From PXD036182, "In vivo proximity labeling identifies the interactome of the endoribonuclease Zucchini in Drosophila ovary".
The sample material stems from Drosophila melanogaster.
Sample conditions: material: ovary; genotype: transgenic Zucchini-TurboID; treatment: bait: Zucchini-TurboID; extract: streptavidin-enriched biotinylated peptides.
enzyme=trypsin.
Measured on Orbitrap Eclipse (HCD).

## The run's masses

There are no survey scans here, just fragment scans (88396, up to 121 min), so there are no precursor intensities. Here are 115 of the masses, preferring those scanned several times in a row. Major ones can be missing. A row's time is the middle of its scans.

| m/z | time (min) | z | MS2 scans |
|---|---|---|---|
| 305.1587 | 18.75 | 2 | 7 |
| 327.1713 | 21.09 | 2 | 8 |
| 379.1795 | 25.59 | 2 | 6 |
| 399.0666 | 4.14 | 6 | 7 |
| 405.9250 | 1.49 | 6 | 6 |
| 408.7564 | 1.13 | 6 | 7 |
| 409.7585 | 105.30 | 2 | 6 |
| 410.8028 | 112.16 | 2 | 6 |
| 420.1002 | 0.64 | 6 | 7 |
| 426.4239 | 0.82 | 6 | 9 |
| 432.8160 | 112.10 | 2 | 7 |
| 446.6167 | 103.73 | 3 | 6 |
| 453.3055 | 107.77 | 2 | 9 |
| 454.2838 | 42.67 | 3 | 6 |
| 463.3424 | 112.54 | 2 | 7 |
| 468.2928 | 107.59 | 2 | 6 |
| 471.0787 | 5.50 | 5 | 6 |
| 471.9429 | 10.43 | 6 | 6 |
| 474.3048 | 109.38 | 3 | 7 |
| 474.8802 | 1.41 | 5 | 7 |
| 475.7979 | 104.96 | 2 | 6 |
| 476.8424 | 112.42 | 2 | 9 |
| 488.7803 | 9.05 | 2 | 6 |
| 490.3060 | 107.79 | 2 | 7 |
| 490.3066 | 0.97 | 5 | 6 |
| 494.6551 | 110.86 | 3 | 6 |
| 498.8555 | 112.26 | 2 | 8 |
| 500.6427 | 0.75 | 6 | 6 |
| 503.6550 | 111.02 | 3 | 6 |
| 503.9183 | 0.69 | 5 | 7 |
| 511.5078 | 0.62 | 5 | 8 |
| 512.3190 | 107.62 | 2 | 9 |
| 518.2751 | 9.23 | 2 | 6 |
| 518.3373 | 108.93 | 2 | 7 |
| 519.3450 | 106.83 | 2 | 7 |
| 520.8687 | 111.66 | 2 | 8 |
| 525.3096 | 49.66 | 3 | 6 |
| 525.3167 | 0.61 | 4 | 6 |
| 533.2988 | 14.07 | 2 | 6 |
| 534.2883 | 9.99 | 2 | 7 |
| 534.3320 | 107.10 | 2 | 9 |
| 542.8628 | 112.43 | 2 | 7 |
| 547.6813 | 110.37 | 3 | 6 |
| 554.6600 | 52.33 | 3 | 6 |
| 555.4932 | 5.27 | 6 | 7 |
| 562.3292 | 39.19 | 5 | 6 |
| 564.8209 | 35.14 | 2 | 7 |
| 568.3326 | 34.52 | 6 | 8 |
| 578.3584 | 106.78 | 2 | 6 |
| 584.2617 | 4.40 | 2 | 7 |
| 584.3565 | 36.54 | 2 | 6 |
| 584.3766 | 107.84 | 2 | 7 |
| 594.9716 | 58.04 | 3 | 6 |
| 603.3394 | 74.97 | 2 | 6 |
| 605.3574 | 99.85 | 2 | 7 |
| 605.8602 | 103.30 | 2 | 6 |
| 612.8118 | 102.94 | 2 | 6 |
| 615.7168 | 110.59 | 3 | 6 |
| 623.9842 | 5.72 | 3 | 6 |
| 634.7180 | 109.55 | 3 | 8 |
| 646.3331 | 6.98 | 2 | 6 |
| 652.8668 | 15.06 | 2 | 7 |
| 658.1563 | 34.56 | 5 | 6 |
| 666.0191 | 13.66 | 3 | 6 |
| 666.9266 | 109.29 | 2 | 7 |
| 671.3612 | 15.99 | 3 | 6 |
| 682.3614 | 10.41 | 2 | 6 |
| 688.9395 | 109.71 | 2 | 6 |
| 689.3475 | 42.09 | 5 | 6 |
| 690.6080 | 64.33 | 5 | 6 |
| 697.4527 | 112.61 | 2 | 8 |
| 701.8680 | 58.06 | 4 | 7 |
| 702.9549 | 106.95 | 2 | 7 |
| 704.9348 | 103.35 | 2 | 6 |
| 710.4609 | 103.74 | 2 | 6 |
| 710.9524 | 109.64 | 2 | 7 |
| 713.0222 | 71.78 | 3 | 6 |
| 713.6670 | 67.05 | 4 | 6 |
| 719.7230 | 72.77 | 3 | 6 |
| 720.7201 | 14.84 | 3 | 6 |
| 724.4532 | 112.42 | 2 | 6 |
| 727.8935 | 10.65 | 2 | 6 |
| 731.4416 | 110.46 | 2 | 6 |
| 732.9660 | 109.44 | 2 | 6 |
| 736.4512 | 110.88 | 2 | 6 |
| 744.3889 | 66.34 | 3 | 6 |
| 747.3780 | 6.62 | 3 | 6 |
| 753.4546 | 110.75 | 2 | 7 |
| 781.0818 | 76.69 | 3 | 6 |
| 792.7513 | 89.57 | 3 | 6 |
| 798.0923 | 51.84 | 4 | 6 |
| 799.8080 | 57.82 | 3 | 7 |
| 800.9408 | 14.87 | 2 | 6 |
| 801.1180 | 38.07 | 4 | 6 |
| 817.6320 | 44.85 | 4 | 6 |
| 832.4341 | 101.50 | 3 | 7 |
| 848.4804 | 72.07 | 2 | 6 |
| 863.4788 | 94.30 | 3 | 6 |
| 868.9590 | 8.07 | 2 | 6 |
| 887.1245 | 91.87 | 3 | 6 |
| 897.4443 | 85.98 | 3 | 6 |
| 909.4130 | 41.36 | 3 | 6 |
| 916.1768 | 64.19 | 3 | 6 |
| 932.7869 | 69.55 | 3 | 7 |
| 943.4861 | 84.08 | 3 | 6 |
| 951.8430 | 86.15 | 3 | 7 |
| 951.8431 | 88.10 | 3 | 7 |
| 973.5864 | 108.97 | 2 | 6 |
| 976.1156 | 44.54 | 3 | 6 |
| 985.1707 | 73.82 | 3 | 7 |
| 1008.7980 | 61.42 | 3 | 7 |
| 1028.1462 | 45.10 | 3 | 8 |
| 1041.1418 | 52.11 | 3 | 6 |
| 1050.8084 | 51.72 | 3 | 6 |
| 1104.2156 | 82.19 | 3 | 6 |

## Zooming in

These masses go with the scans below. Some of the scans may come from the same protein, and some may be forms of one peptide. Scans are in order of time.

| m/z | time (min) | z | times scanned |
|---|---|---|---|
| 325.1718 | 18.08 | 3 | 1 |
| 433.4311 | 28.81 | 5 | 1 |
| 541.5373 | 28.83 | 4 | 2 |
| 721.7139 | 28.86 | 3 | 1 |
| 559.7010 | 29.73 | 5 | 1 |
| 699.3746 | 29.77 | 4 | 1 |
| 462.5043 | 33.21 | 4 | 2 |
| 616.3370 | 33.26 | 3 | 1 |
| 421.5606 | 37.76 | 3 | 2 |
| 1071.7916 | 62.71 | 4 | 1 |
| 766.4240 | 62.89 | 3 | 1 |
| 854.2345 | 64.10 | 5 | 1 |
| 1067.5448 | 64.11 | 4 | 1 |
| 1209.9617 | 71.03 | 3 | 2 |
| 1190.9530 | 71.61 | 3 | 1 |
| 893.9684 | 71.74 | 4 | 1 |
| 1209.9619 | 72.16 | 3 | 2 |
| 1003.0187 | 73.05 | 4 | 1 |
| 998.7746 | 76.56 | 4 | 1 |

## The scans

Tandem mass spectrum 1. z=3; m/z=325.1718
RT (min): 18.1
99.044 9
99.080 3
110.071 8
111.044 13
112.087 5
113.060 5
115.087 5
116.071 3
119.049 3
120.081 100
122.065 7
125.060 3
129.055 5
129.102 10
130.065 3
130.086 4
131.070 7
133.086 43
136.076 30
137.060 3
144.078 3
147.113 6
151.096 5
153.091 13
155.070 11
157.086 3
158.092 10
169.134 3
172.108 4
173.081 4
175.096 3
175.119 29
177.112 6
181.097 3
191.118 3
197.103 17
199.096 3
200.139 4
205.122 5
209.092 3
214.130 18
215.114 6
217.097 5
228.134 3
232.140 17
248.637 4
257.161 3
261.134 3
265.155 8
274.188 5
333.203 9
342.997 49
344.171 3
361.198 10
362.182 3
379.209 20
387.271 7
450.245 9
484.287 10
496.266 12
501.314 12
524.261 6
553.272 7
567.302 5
Fragment assignments:
175.119: y1
232.140: y2
379.209: y3
450.245: y4
214.130: b2
361.198: b3
524.261: b4
158.092: y1-NH3
215.114: y2-NH3
362.182: y3-NH3
197.103: b2-NH3
344.171: b3-NH3
333.203: a3
496.266: a4
112.087: R-NH3 immonium
120.081: F immonium
136.076: Y immonium
Top candidate: GRFYAFGR, firm

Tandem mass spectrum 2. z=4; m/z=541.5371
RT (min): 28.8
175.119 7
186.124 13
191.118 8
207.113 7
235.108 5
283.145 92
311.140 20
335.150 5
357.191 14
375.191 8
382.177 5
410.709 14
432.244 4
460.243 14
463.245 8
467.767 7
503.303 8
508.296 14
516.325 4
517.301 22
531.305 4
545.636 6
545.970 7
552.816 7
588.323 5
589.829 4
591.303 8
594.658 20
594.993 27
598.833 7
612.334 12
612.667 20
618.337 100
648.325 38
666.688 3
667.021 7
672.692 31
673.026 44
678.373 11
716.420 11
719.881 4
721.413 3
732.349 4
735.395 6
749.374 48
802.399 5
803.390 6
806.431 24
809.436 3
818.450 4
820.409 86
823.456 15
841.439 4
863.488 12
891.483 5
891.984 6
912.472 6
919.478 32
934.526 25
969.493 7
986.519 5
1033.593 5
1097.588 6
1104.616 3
Fragment assignments:
175.119: y1
335.150: y2
463.245: y3
591.303: y4
648.325: y5
749.374: y6
375.191: y6²⁺
820.409: y7
410.709: y7²⁺
919.478: y8
460.243: y8²⁺
588.323: y11²⁺
545.636: y15³⁺
891.483: y16²⁺
594.658: y16³⁺
618.337: y17³⁺
672.692: y18³⁺
311.140: b2
382.177: b3
841.439: b7
732.349: y6-NH3
802.399: y7-H2O
803.390: y7-NH3
809.436: y15-NH3²⁺
283.145: a2
186.124: internal GK
207.113: internal YA-CO
235.108: internal YA
545.970: y15³⁺ 13C
594.993: y16³⁺ 13C
673.026: y18³⁺ 13C
891.984: y16²⁺ 13C
Top candidate: FYAFGRVFAGKVATGQKC[Carbamidomethyl]R, firm

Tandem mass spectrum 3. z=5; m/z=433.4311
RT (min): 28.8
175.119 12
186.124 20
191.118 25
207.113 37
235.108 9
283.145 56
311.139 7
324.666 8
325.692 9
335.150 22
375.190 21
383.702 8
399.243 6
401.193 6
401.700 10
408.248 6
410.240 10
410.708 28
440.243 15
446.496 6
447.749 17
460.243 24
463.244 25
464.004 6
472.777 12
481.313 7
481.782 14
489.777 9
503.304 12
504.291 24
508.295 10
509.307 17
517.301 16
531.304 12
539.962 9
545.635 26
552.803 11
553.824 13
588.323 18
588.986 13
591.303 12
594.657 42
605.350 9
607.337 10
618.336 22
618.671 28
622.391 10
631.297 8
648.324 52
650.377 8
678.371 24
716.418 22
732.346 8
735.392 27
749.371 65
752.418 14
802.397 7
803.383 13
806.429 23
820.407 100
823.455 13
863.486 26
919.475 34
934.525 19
Same neutral mass as scan 2, at another charge and at about the same time. The peaks in common include scan 2's y7, y7²⁺, y8, y8²⁺, y11²⁺, y15³⁺, y16³⁺ and y17³⁺.
Fragment assignments:
175.119: y1
335.150: y2
463.244: y3
591.303: y4
648.324: y5
324.666: y5²⁺
749.371: y6
375.190: y6²⁺
820.407: y7
410.708: y7²⁺
919.475: y8
460.243: y8²⁺
552.803: y10²⁺
588.323: y11²⁺
545.635: y15³⁺
594.657: y16³⁺
618.336: y17³⁺
311.139: b2
631.297: y5-NH3
732.346: y6-NH3
802.397: y7-H2O
803.383: y7-NH3
401.700: y7-H2O²⁺
283.145: a2
186.124: internal GK
207.113: internal YA-CO
235.108: internal YA
618.671: y17³⁺ 13C
Top candidate: FYAFGRVFAGKVATGQKC[Carbamidomethyl]R, firm

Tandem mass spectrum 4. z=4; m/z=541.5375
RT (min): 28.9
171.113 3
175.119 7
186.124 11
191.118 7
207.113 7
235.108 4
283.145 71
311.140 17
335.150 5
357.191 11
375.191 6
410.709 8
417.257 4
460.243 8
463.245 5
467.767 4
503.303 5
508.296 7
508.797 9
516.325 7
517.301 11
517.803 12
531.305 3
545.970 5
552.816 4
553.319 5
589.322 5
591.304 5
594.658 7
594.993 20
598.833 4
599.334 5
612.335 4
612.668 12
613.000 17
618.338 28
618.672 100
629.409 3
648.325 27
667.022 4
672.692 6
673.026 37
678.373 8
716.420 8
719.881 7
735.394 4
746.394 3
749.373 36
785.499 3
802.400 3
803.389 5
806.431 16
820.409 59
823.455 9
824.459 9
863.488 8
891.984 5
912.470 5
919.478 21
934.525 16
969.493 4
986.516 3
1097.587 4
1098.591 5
The same precursor as scan 2 and at about the same time. The peaks in common include scan 2's y6²⁺, y7, y7²⁺, y8, y8²⁺, y16³⁺, y17³⁺ and y18³⁺.
Fragment assignments:
175.119: y1
335.150: y2
463.245: y3
591.304: y4
648.325: y5
749.373: y6
375.191: y6²⁺
820.409: y7
410.709: y7²⁺
919.478: y8
460.243: y8²⁺
594.658: y16³⁺
618.338: y17³⁺
672.692: y18³⁺
311.140: b2
802.400: y7-H2O
803.389: y7-NH3
283.145: a2
171.113: internal VA
186.124: internal GK
207.113: internal YA-CO
235.108: internal YA
Top candidate: FYAFGRVFAGKVATGQKC[Carbamidomethyl]R, firm

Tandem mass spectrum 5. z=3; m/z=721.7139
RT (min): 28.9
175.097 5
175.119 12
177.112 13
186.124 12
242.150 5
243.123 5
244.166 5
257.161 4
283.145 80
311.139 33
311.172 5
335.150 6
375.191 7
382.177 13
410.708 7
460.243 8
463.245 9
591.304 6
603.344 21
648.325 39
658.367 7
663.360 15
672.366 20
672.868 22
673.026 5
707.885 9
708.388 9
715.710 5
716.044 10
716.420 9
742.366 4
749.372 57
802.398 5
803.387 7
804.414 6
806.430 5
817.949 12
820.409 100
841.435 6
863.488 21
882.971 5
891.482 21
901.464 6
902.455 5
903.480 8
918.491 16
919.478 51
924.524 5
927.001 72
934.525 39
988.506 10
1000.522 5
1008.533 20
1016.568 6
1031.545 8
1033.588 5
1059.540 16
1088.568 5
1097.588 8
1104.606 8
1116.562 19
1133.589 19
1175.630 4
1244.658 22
The same neutral mass as scan 2, at another charge and at about the same time. Shared peaks include scan 2's y5, y6, y6²⁺, y7, y7²⁺, y8, y8²⁺ and y16²⁺.
Fragment assignments:
175.119: y1
335.150: y2
463.245: y3
591.304: y4
648.325: y5
749.372: y6
375.191: y6²⁺
820.409: y7
410.708: y7²⁺
919.478: y8
460.243: y8²⁺
1175.630: y11
817.949: y15²⁺
891.482: y16²⁺
927.001: y17²⁺
1008.533: y18²⁺
311.139: b2
382.177: b3
742.366: b6
841.435: b7
988.506: b8
1059.540: b9
1116.562: b10
1244.658: b11
672.366: b12²⁺
707.885: b13²⁺
802.398: y7-H2O
803.387: y7-NH3
901.464: y8-H2O
902.455: y8-NH3
882.971: y16-NH3²⁺
918.491: y17-NH3²⁺
663.360: b12-H2O²⁺
283.145: a2
1031.545: a9
1088.568: a10
715.710: parent-H2O³⁺
716.044: parent-NH3³⁺
186.124: internal GK
257.161: internal QK
672.868: b12²⁺ 13C
708.388: b13²⁺ 13C
Top candidate: FYAFGRVFAGKVATGQKC[Carbamidomethyl]R, firm

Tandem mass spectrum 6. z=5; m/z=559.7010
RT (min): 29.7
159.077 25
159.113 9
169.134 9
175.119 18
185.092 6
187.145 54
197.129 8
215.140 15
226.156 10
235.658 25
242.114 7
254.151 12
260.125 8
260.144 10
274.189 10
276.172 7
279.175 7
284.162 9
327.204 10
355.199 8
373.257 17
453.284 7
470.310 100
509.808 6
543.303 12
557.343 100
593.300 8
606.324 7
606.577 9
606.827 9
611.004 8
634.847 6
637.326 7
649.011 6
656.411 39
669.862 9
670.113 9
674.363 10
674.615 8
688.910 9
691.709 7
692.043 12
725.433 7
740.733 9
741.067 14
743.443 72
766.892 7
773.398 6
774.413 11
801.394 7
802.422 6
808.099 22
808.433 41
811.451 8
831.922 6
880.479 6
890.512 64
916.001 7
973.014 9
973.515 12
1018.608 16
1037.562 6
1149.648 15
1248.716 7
Fragment assignments:
175.119: y1
274.189: y2
373.257: y3
470.310: y4
235.658: y4²⁺
557.343: y5
279.175: y5²⁺
656.411: y6
743.443: y7
890.512: y8
1018.608: y9
509.808: y9²⁺
1149.648: y10
1248.716: y11
688.910: y12²⁺
811.451: y14²⁺
973.014: y17²⁺
649.011: y17³⁺
691.709: y18³⁺
740.733: y19³⁺
774.413: y20³⁺
808.099: y21³⁺
159.077: b2
260.125: b3
453.284: y4-NH3
725.433: y7-H2O
242.114: b3-H2O
355.199: b4-H2O
169.134: internal PV-CO
185.092: internal SP
187.145: internal TI-CO
197.129: internal PV
215.140: internal TI
260.144: internal MK
276.172: internal FK
284.162: internal VSP
692.043: y18³⁺ 13C
741.067: y19³⁺ 13C
808.433: y21³⁺ 13C
973.515: y17²⁺ 13C
Top candidate: TGTITTFKDAHNMKVMKFSVSPVVR, firm

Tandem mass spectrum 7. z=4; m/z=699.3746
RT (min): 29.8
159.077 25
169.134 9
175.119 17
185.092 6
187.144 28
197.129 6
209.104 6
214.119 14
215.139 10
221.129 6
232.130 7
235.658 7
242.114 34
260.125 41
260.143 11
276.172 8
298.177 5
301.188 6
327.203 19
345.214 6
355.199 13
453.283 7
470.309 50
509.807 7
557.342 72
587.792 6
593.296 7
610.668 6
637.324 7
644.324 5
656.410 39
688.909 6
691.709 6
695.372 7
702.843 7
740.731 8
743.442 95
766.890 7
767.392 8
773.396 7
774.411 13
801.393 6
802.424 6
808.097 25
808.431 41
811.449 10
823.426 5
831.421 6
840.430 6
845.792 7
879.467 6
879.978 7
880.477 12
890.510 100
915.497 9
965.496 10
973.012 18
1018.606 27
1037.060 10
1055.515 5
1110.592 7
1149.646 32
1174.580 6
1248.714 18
Same neutral mass as scan 6, in a different charge state and at about the same time. Recurring here: that scan's y11, y12²⁺, y14²⁺, y17²⁺, y18³⁺, y19³⁺, y20³⁺ and y21³⁺.
Fragment assignments:
175.119: y1
470.309: y4
235.658: y4²⁺
557.342: y5
656.410: y6
743.442: y7
890.510: y8
1018.606: y9
509.807: y9²⁺
1149.646: y10
1248.714: y11
688.909: y12²⁺
811.449: y14²⁺
879.978: y15²⁺
915.497: y16²⁺
610.668: y16³⁺
973.012: y17²⁺
1037.060: y18²⁺
691.709: y18³⁺
1110.592: y19²⁺
740.731: y19³⁺
774.411: y20³⁺
808.097: y21³⁺
845.792: y22³⁺
879.467: y23³⁺
159.077: b2
260.125: b3
965.496: b9
644.324: b12²⁺
823.426: b15²⁺
453.283: y4-NH3
242.114: b3-H2O
355.199: b4-H2O
232.130: a3
169.134: internal PV-CO
185.092: internal SP
187.144: internal TI-CO
197.129: internal PV
209.104: internal AH
215.139: internal TI
260.143: internal MK
276.172: internal FK
808.431: y21³⁺ 13C
880.477: y15²⁺ 13C
Top candidate: TGTITTFKDAHNMKVMKFSVSPVVR, firm

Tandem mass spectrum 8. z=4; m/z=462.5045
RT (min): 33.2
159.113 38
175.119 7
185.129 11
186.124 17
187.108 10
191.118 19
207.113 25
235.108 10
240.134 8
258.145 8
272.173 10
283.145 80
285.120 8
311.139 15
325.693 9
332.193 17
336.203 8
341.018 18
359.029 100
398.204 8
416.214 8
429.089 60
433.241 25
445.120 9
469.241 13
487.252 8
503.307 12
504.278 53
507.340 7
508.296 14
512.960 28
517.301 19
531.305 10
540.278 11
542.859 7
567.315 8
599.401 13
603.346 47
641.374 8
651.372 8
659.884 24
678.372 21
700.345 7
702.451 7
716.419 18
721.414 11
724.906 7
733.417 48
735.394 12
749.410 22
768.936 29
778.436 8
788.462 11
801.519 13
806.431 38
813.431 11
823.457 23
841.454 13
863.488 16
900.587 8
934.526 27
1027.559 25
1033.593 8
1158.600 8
Relative to scan 3, this peptide measures about 316.13 Da lighter. Shared peaks include that scan's b2. Moved by the same mass, divided by the ion's charge: scan 3's y5 to 332.193 (y3 here), y6 to 433.241 (y4 here), y7 to 504.278 (y5 here), y8 to 603.346 (y6 here), y17³⁺ to 512.960 (y15³⁺ here).
Fragment assignments:
332.193: y3
433.241: y4
504.278: y5
603.346: y6
788.462: y8
659.884: y13²⁺
733.417: y14²⁺
768.936: y15²⁺
512.960: y15³⁺
567.315: y16³⁺
311.139: b2
258.145: y2-NH3
416.214: y4-NH3
487.252: y5-NH3
651.372: y13-NH3²⁺
724.906: y14-NH3²⁺
749.410: b14-H2O²⁺
283.145: a2
Top candidate: FYAFGRVFAGKVATGQK, firm

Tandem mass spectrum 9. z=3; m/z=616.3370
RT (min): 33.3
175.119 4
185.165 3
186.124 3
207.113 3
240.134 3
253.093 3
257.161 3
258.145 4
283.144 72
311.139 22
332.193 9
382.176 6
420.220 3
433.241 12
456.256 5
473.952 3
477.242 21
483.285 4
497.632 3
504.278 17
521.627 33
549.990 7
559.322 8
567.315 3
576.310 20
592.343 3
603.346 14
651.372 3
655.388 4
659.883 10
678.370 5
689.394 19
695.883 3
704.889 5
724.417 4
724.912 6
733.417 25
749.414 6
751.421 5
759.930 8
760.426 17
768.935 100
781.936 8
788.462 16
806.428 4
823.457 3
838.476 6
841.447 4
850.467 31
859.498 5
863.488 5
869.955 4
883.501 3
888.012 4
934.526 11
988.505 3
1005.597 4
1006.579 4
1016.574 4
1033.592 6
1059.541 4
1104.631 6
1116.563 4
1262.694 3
Same neutral mass as scan 8, at another charge and at about the same time. Shared peaks include that scan's y4, y5, y6, y8, y13²⁺, y14²⁺, y15²⁺ and y16³⁺.
Fragment assignments:
332.193: y3
433.241: y4
504.278: y5
603.346: y6
788.462: y8
859.498: y9
659.883: y13²⁺
733.417: y14²⁺
768.935: y15²⁺
850.467: y16²⁺
567.315: y16³⁺
311.139: b2
382.176: b3
988.505: b8
1059.541: b9
1116.563: b10
257.161: y2-H2O
258.145: y2-NH3
651.372: y13-NH3²⁺
724.417: y14-H2O²⁺
759.930: y15-H2O²⁺
760.426: y15-NH3²⁺
283.144: a2
186.124: internal GK
Top candidate: FYAFGRVFAGKVATGQK, firm

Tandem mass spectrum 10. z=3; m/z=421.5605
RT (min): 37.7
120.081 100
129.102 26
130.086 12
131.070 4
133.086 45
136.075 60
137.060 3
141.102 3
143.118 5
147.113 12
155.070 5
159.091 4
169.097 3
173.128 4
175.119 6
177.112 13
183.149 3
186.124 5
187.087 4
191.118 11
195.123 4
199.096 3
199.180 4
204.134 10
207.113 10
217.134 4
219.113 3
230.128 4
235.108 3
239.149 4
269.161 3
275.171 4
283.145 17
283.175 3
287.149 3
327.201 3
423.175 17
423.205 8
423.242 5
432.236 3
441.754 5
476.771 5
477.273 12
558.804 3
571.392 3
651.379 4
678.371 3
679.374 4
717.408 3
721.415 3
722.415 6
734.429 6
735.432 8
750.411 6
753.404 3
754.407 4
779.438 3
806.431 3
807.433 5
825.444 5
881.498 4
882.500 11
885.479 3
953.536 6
Compared with scan 9, this peptide measures about 584.33 Da lighter. Shifted by that mass, divided by the ion's charge: that scan's y8 to 204.134 (y2 here), y9 to 275.171 (y3 here), y15²⁺ to 476.771 (y9²⁺ here).
Fragment assignments:
147.113: y1
204.134: y2
275.171: y3
734.429: y7
881.498: y8
476.771: y9²⁺
129.102: y1-H2O
130.086: y1-NH3
186.124: y2-H2O
717.408: y7-NH3
283.145: a2
191.118: internal AF-CO
207.113: internal YA-CO
219.113: internal AF
235.108: internal YA
432.236: internal AFGR
120.081: F immonium
136.075: Y immonium
Top candidate: FYAFGRVFAGK, firm

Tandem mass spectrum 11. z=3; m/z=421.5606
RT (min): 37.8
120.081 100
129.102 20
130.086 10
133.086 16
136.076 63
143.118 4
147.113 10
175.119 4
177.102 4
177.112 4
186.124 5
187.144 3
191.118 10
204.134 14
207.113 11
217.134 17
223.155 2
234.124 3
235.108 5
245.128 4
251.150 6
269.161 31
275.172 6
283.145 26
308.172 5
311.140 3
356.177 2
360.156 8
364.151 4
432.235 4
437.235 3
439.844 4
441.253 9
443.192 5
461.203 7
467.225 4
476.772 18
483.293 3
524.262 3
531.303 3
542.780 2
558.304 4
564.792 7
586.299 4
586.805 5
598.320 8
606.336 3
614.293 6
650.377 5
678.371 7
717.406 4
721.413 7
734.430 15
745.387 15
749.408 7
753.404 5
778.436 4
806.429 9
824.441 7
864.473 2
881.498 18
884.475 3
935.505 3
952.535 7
Same precursor as scan 10 and at about the same time. Shared peaks include that scan's y1, y2, y3, y7, y8 and y9²⁺.
Fragment assignments:
147.113: y1
204.134: y2
275.172: y3
734.430: y7
881.498: y8
441.253: y8²⁺
952.535: y9
476.772: y9²⁺
558.304: y10²⁺
311.140: b2
129.102: y1-H2O
130.086: y1-NH3
186.124: y2-H2O
717.406: y7-NH3
864.473: y8-NH3
935.505: y9-NH3
283.145: a2
207.113: internal YA-CO
235.108: internal YA
432.235: internal AFGR
120.081: F immonium
136.076: Y immonium
Top candidate: FYAFGRVFAGK, firm

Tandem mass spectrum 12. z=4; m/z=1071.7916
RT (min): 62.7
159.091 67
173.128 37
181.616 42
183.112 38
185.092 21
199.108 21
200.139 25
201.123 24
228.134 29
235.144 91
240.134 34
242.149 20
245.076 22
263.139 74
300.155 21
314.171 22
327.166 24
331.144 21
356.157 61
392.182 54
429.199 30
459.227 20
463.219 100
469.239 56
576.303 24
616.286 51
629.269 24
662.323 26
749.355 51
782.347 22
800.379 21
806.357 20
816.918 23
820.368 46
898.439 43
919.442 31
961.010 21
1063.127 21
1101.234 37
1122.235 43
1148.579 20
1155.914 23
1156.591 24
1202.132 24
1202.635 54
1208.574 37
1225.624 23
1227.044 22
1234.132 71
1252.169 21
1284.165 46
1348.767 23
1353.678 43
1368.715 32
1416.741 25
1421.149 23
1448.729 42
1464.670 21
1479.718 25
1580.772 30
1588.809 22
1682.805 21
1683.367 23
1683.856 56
Fragment assignments:
616.286: y5
1208.574: y10
1479.718: y13
1580.772: y14
961.010: y17²⁺
1234.132: y22²⁺
1368.715: y25²⁺
1448.729: y26²⁺
1122.235: y31³⁺
263.139: b2
392.182: b3
463.219: b4
576.303: b5
820.368: b7
919.442: b8
1588.809: b30²⁺
1202.132: y22-CH4SO²⁺
1225.624: y22-NH3²⁺
1416.741: y26-CH4SO²⁺
235.144: a2
300.155: internal VEA
314.171: internal EAI
331.144: internal IC[Carbamidomethyl]G
356.157: internal PSGN
429.199: internal AIED
469.239: internal PSGNI
629.269: internal PSGNIC[Carbamidomethyl]
1202.635: y22-CH4SO²⁺ 13C
Top candidate: YVEAIEDVPSGNIC[Carbamidomethyl]GLVGVDQFLVKTGTITTFKDAHNM[Oxidation]K at M+1, good

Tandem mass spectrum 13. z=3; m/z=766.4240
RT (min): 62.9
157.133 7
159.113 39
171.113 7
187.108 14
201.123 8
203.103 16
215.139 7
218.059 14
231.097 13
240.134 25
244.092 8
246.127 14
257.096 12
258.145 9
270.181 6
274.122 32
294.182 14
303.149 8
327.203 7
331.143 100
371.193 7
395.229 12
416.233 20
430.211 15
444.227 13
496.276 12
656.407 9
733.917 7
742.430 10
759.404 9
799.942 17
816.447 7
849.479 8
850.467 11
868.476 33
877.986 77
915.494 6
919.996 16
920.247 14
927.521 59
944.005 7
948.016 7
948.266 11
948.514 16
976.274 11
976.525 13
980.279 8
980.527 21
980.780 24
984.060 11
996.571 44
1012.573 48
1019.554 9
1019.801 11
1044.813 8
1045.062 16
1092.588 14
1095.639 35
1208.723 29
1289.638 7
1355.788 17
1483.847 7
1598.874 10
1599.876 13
Fragment assignments:
294.182: y2
395.229: y3
496.276: y4
868.476: y8
996.571: y9
1095.639: y10
1208.723: y11
1355.788: y12
1483.847: y13
742.430: y13²⁺
1598.874: y14
799.942: y14²⁺
849.479: y15²⁺
877.986: y16²⁺
927.521: y17²⁺
984.060: y18²⁺
1012.573: y19²⁺
1092.588: y20²⁺
274.122: b2
331.143: b3
444.227: b4
850.467: y8-H2O
733.917: y13-NH3²⁺
246.127: a2
303.149: a3
416.233: a4
171.113: internal GL
203.103: internal TT
215.139: internal TI
218.059: internal C[Carbamidomethyl]G
244.092: internal DQ
270.181: internal GLV
327.203: internal GLVG
371.193: internal VGVD
430.211: internal C[Carbamidomethyl]GLV
1599.876: y14 13C
Top candidate: IC[Carbamidomethyl]GLVGVDQFLVKTGTITTFK, firm

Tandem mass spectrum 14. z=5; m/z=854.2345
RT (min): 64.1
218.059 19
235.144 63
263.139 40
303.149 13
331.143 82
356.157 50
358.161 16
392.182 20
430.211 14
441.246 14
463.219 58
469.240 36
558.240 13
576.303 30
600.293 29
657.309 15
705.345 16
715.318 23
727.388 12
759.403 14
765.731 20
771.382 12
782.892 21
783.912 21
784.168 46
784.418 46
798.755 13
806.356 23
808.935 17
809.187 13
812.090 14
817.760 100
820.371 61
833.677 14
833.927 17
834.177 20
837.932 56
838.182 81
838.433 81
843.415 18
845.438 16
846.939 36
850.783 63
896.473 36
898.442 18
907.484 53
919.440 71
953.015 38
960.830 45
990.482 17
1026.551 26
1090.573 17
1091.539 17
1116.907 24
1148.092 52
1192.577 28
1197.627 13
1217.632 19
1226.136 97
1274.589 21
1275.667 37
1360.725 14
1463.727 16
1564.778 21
Fragment assignments:
600.293: y5
715.318: y6
358.161: y6²⁺
843.415: y7
990.482: y8
1091.539: y9
1192.577: y10
1463.727: y13
1564.778: y14
782.892: y14²⁺
846.939: y15²⁺
896.473: y16²⁺
953.015: y17²⁺
1026.551: y18²⁺
1090.573: y19²⁺
727.388: y19³⁺
1148.092: y20²⁺
765.731: y20³⁺
1197.627: y21²⁺
798.755: y21³⁺
1226.136: y22²⁺
817.760: y22³⁺
1275.667: y23²⁺
850.783: y23³⁺
1360.725: y25²⁺
907.484: y25³⁺
960.830: y26³⁺
1116.907: y31³⁺
263.139: b2
392.182: b3
463.219: b4
576.303: b5
705.345: b6
820.371: b7
919.440: b8
1274.589: b12
837.932: y15-H2O²⁺
838.433: y15-NH3²⁺
1217.632: y22-NH3²⁺
235.144: a2
218.059: internal C[Carbamidomethyl]G
331.143: internal IC[Carbamidomethyl]G
356.157: internal PSGN
430.211: internal C[Carbamidomethyl]GLV
469.240: internal PSGNI
Top candidate: YVEAIEDVPSGNIC[Carbamidomethyl]GLVGVDQFLVKTGTITTFKDAHNMK, firm

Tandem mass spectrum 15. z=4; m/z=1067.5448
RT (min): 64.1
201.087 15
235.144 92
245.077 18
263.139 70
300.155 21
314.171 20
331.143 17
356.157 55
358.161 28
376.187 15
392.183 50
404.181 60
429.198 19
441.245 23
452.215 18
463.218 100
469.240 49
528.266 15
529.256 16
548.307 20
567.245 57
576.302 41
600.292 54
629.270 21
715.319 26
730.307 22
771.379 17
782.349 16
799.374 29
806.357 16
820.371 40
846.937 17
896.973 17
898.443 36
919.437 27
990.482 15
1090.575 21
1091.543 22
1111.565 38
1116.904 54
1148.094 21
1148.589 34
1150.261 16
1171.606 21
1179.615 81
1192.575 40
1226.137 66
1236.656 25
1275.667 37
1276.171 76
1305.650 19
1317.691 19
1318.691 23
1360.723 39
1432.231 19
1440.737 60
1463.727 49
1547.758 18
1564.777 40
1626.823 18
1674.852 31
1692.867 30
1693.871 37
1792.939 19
Same neutral mass as scan 14, in a different charge state and at about the same time. Recurring here: scan 14's y14, y15²⁺, y19²⁺, y20²⁺, y22²⁺, y23²⁺, y25²⁺ and y31³⁺.
Fragment assignments:
529.256: y4
600.292: y5
715.319: y6
358.161: y6²⁺
990.482: y8
1192.575: y10
1305.650: y11
1463.727: y13
1564.777: y14
1692.867: y15
846.937: y15²⁺
1090.575: y19²⁺
1148.094: y20²⁺
1226.137: y22²⁺
1275.667: y23²⁺
1360.723: y25²⁺
1440.737: y26²⁺
1674.852: y31²⁺
1116.904: y31³⁺
263.139: b2
392.183: b3
463.218: b4
576.302: b5
820.371: b7
919.437: b8
1547.758: y14-NH3
1432.231: y26-NH3²⁺
235.144: a2
548.307: a5
201.087: internal EA
245.077: internal ED
300.155: internal VEA
314.171: internal EAI
331.143: internal IC[Carbamidomethyl]G
356.157: internal PSGN
429.198: internal AIED
469.240: internal PSGNI
629.270: internal PSGNIC[Carbamidomethyl]
1148.589: y20²⁺ 13C
1276.171: y23²⁺ 13C
1693.871: y15 13C
Top candidate: YVEAIEDVPSGNIC[Carbamidomethyl]GLVGVDQFLVKTGTITTFKDAHNMK, firm

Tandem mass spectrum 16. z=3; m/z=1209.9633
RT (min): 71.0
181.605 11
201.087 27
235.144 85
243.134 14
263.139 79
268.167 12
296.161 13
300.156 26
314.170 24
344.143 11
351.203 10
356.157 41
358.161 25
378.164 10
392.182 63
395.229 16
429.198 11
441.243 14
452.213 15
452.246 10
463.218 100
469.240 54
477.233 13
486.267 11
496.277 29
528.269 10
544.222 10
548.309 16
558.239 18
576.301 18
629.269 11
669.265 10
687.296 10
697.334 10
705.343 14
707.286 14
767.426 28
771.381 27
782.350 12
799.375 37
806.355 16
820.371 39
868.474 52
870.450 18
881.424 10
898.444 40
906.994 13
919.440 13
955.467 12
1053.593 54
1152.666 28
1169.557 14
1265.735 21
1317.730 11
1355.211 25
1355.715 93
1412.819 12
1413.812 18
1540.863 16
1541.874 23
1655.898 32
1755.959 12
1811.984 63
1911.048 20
Relative to scan 14, the neutral mass is about 639.27 Da lighter. Recurring here: scan 14's b2, b3, b4, b5, b6, b7 and b8.
Fragment assignments:
395.229: y3
496.277: y4
767.426: y7
868.474: y8
1053.593: y9
1152.666: y10
1265.735: y11
1412.819: y12
1540.863: y13
1655.898: y14
1811.984: y16
1911.048: y17
1355.211: y25²⁺
263.139: b2
392.182: b3
463.218: b4
576.301: b5
705.343: b6
820.371: b7
919.440: b8
235.144: a2
548.309: a5
201.087: internal EA
243.134: internal IE
296.161: internal EAI-H2O
300.156: internal VEA
314.170: internal EAI
344.143: internal EDV
356.157: internal PSGN
358.161: internal IED
429.198: internal AIED
469.240: internal PSGNI
629.269: internal PSGNIC[Carbamidomethyl]
1413.812: y12 13C
1541.874: y13 13C
Top candidate: YVEAIEDVPSGNIC[Carbamidomethyl]GLVGVDQFLVK[Carbamidomethyl]TGTITTFK, good

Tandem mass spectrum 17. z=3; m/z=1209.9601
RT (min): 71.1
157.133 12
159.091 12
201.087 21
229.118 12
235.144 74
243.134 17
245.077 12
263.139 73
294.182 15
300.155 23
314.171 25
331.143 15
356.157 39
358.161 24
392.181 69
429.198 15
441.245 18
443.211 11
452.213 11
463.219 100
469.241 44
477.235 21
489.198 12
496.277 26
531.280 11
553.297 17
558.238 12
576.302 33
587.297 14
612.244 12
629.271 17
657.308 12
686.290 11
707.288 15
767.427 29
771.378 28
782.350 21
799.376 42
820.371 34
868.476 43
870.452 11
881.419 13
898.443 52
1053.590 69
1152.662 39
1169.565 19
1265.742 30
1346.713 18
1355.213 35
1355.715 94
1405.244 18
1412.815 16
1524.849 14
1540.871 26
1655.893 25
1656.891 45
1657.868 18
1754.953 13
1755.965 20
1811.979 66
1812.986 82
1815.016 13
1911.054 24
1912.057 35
Same precursor as scan 16 and at about the same time. Recurring here: that scan's y10, y11, y12, y13, y14, y16, y17 and y25²⁺.
Fragment assignments:
294.182: y2
496.277: y4
767.427: y7
868.476: y8
1053.590: y9
1152.662: y10
1265.742: y11
1412.815: y12
1540.871: y13
1655.893: y14
1754.953: y15
1811.979: y16
1911.054: y17
1355.213: y25²⁺
263.139: b2
392.181: b3
463.219: b4
576.302: b5
820.371: b7
1346.713: y25-NH3²⁺
235.144: a2
201.087: internal EA
229.118: internal VE
243.134: internal IE
245.077: internal ED
300.155: internal VEA
314.171: internal EAI
331.143: internal IC[Carbamidomethyl]G
356.157: internal PSGN
358.161: internal IED
429.198: internal AIED
443.211: internal EAIE
469.241: internal PSGNI
629.271: internal PSGNIC[Carbamidomethyl]
1355.715: y25²⁺ 13C
1656.891: y14 13C
1755.965: y15 13C
1812.986: y16 13C
1912.057: y17 13C
Top candidate: YVEAIEDVPSGNIC[Carbamidomethyl]GLVGVDQFLVK[Carbamidomethyl]TGTITTFK, good

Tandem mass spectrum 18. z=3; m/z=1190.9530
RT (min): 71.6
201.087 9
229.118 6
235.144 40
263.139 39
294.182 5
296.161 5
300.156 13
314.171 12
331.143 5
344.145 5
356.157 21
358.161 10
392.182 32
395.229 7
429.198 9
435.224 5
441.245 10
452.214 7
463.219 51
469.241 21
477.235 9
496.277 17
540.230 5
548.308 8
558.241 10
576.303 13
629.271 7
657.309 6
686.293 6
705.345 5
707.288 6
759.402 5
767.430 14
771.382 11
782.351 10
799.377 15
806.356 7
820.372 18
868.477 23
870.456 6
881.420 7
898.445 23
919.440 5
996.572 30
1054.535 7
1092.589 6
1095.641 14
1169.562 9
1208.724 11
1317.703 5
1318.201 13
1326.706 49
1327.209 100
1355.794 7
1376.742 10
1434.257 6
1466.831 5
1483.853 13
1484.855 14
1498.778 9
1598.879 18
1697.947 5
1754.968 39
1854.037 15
Relative to scan 17, this peptide measures about 57.02 Da lighter. Shared peaks include scan 17's b3, b4, b5, b7, y2, y4, y7 and y8. Shifted by that mass: scan 17's y9 to 996.572, y10 to 1095.641, y11 to 1208.724, y12 to 1355.794, y13 to 1483.853.
Fragment assignments:
294.182: y2
395.229: y3
496.277: y4
767.430: y7
868.477: y8
996.572: y9
1095.641: y10
1208.724: y11
1355.794: y12
1483.853: y13
1598.879: y14
1697.947: y15
1754.968: y16
1854.037: y17
1092.589: y20²⁺
1326.706: y25²⁺
263.139: b2
392.182: b3
463.219: b4
576.303: b5
705.345: b6
820.372: b7
919.440: b8
1466.831: y13-NH3
1317.703: y25-H2O²⁺
1318.201: y25-NH3²⁺
235.144: a2
435.224: a4
548.308: a5
201.087: internal EA
229.118: internal VE
296.161: internal EAI-H2O
300.156: internal VEA
314.171: internal EAI
331.143: internal IC[Carbamidomethyl]G
344.145: internal EDV
356.157: internal PSGN
358.161: internal IED
429.198: internal AIED
469.241: internal PSGNI
629.271: internal PSGNIC[Carbamidomethyl]
1327.209: y25²⁺ 13C
1484.855: y13 13C
Top candidate: YVEAIEDVPSGNIC[Carbamidomethyl]GLVGVDQFLVKTGTITTFK, firm

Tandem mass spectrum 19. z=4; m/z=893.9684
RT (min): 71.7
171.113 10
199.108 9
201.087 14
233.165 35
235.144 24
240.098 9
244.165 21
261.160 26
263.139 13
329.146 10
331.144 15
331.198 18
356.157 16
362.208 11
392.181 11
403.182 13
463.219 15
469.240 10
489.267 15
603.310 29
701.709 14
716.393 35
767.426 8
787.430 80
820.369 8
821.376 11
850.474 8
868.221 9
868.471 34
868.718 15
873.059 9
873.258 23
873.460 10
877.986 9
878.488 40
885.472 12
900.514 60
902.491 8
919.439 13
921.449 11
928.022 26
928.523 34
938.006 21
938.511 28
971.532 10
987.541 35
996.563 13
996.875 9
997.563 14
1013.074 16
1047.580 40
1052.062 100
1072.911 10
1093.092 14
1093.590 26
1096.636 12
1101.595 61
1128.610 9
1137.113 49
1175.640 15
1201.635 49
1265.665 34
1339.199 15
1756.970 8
Fragment assignments:
767.426: y7
868.471: y8
996.563: y9
877.986: y16²⁺
263.139: b2
392.181: b3
463.219: b4
820.369: b7
919.439: b8
850.474: y8-H2O
235.144: a2
821.376: b7 13C
878.488: y16²⁺ 13C
997.563: y9 13C
Top candidate: YVEAIEDVPSGNIC[Carbamidomethyl]GLVGVDQFLVKTGTITTFK at M+2, fair; or YVEAIEDVPSGNIC[Carbamidomethyl]GLVGVDQ[Deamidated]FLVKTGTITTFK at M+1, speculative

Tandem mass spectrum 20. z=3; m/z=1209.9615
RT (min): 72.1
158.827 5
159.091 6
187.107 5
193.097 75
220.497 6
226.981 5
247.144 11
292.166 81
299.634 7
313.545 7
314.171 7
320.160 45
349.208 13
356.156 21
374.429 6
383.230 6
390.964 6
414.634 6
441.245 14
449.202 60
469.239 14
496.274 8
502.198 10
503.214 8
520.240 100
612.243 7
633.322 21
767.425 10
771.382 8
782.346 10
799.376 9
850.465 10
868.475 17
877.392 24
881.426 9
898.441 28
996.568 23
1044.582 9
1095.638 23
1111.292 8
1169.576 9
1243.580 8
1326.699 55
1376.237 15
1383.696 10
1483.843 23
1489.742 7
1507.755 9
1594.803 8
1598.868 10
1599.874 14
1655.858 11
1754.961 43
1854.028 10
Fragment assignments:
496.274: y4
767.425: y7
868.475: y8
996.568: y9
1095.638: y10
1483.843: y13
1598.868: y14
1754.961: y16
1854.028: y17
1326.699: y25²⁺
1376.237: y26²⁺
320.160: b2
449.202: b3
520.240: b4
633.322: b5
877.392: b7
850.465: y8-H2O
193.097: a1
292.166: a2
314.171: internal EAI
356.156: internal PSGN
469.239: internal PSGNI
1599.874: y14 13C
Top candidate: [Carbamidomethyl]-YVEAIEDVPSGNIC[Carbamidomethyl]GLVGVDQFLVKTGTITTFK, tentative

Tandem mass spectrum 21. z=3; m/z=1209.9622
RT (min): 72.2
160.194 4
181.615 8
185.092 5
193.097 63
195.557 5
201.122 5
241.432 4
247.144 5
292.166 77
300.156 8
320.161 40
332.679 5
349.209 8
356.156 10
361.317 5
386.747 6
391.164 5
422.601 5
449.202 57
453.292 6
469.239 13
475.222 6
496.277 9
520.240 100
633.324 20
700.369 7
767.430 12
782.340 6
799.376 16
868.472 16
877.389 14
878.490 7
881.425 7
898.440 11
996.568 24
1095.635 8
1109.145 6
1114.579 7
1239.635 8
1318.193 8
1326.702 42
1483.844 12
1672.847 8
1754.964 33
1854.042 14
Fragment assignments:
496.277: y4
767.430: y7
868.472: y8
996.568: y9
1095.635: y10
1483.844: y13
1754.964: y16
1854.042: y17
1326.702: y25²⁺
320.161: b2
449.202: b3
520.240: b4
633.324: b5
877.389: b7
1318.193: y25-NH3²⁺
193.097: a1
292.166: a2
185.092: internal PS
300.156: internal VEA
356.156: internal PSGN
391.164: internal DQF
469.239: internal PSGNI
Top candidate: [Carbamidomethyl]-YVEAIEDVPSGNIC[Carbamidomethyl]GLVGVDQFLVKTGTITTFK, tentative

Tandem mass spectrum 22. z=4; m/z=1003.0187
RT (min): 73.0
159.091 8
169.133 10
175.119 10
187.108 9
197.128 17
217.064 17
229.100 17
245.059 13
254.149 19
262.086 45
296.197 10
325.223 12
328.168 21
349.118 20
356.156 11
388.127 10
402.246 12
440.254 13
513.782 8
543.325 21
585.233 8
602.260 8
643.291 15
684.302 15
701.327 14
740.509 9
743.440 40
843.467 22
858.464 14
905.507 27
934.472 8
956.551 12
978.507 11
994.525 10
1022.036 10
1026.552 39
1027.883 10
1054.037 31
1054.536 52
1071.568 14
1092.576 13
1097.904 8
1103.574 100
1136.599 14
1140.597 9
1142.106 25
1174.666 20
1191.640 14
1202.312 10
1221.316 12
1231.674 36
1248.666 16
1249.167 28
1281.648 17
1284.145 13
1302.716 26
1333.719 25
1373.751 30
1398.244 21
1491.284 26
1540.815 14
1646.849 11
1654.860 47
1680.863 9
Fragment assignments: nothing assigned
Top candidate: unknown

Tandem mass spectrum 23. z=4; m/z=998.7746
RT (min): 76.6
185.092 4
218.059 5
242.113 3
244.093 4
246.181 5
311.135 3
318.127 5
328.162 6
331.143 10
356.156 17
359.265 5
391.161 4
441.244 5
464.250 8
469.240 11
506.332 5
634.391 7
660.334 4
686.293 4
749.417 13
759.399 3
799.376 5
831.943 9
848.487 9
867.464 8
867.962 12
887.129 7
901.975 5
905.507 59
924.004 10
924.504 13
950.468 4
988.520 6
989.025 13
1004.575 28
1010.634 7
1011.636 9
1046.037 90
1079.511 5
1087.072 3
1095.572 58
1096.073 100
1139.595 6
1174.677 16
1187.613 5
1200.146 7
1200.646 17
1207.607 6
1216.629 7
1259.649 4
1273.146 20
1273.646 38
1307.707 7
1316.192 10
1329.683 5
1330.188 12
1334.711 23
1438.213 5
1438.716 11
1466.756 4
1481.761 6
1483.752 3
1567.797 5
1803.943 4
Fragment assignments:
246.181: y2
359.265: y3
506.332: y4
634.391: y5
749.417: y6
848.487: y7
905.507: y8
1004.575: y9
1174.677: y11
1334.711: y12
901.975: y17²⁺
831.943: b14²⁺
867.464: b15²⁺
924.004: b16²⁺
988.520: b17²⁺
1046.037: b18²⁺
1095.572: b19²⁺
1187.613: b21²⁺
1273.146: b23²⁺
1329.683: b24²⁺
1438.213: b26²⁺
1207.607: b22-NH3²⁺
185.092: internal PS
218.059: internal C[Carbamidomethyl]G
242.113: internal PSG
244.093: internal DQ
331.143: internal IC[Carbamidomethyl]G
356.156: internal PSGN
391.161: internal DQF
469.240: internal PSGNI
867.962: b15²⁺ 13C
924.504: b16²⁺ 13C
989.025: b17²⁺ 13C
1096.073: b19²⁺ 13C
1273.646: b23²⁺ 13C
1330.188: b24²⁺ 13C
1438.716: b26²⁺ 13C
Top candidate: AIQRTILMMGRYVEAIEDVPSGNIC[Carbamidomethyl]GLVGVDQFLVK, firm

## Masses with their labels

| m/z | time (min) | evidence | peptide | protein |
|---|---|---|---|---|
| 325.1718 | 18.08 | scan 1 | GRFYAFGR | eEF2 |
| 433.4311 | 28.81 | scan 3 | FYAFGRVFAGKVATGQKC[Carbamidomethyl]R | eEF2 |
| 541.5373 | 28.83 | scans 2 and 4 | FYAFGRVFAGKVATGQKC[Carbamidomethyl]R | eEF2 |
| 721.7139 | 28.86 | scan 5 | FYAFGRVFAGKVATGQKC[Carbamidomethyl]R | eEF2 |
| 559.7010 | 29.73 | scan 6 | TGTITTFKDAHNMKVMKFSVSPVVR | eEF2 |
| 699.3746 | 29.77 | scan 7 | TGTITTFKDAHNMKVMKFSVSPVVR | eEF2 |
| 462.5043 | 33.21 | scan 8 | FYAFGRVFAGKVATGQK | eEF2 |
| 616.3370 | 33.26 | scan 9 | FYAFGRVFAGKVATGQK | eEF2 |
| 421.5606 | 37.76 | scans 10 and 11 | FYAFGRVFAGK | eEF2 |
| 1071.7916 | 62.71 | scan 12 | YVEAIEDVPSGNIC[Carbamidomethyl]GLVGVDQFLVKTGTITTFKDAHNM[Oxidation]K at M+1 | eEF2 |
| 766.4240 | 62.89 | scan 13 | IC[Carbamidomethyl]GLVGVDQFLVKTGTITTFK | eEF2 |
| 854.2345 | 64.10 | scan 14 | YVEAIEDVPSGNIC[Carbamidomethyl]GLVGVDQFLVKTGTITTFKDAHNMK | eEF2 |
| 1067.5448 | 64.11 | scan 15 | YVEAIEDVPSGNIC[Carbamidomethyl]GLVGVDQFLVKTGTITTFKDAHNMK | eEF2 |
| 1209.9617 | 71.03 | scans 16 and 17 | YVEAIEDVPSGNIC[Carbamidomethyl]GLVGVDQFLVK[Carbamidomethyl]TGTITTFK | eEF2 |
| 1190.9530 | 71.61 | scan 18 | YVEAIEDVPSGNIC[Carbamidomethyl]GLVGVDQFLVKTGTITTFK | eEF2 |
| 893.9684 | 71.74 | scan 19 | YVEAIEDVPSGNIC[Carbamidomethyl]GLVGVDQFLVKTGTITTFK at M+2 (uncertain) | eEF2 |
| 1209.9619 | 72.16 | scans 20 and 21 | [Carbamidomethyl]-YVEAIEDVPSGNIC[Carbamidomethyl]GLVGVDQFLVKTGTITTFK (only a guess) | eEF2, if the peptide is right |
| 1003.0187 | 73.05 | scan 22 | unknown | - |
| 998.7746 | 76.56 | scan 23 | AIQRTILMMGRYVEAIEDVPSGNIC[Carbamidomethyl]GLVGVDQFLVK | eEF2 |

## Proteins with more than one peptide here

- Scans 1, 2, 3, 4, 5, 6, 7, 8, 9, 10, 11, 12, 13, 14, 15, 16, 17, 18, 19 and 23: 9 peptides of Eukaryotic translation elongation factor 2 (eEF2, P13060). These scans cover residues 394-414 and 432-492 of its 844 residues. Scans 20 and 21 may belong here too.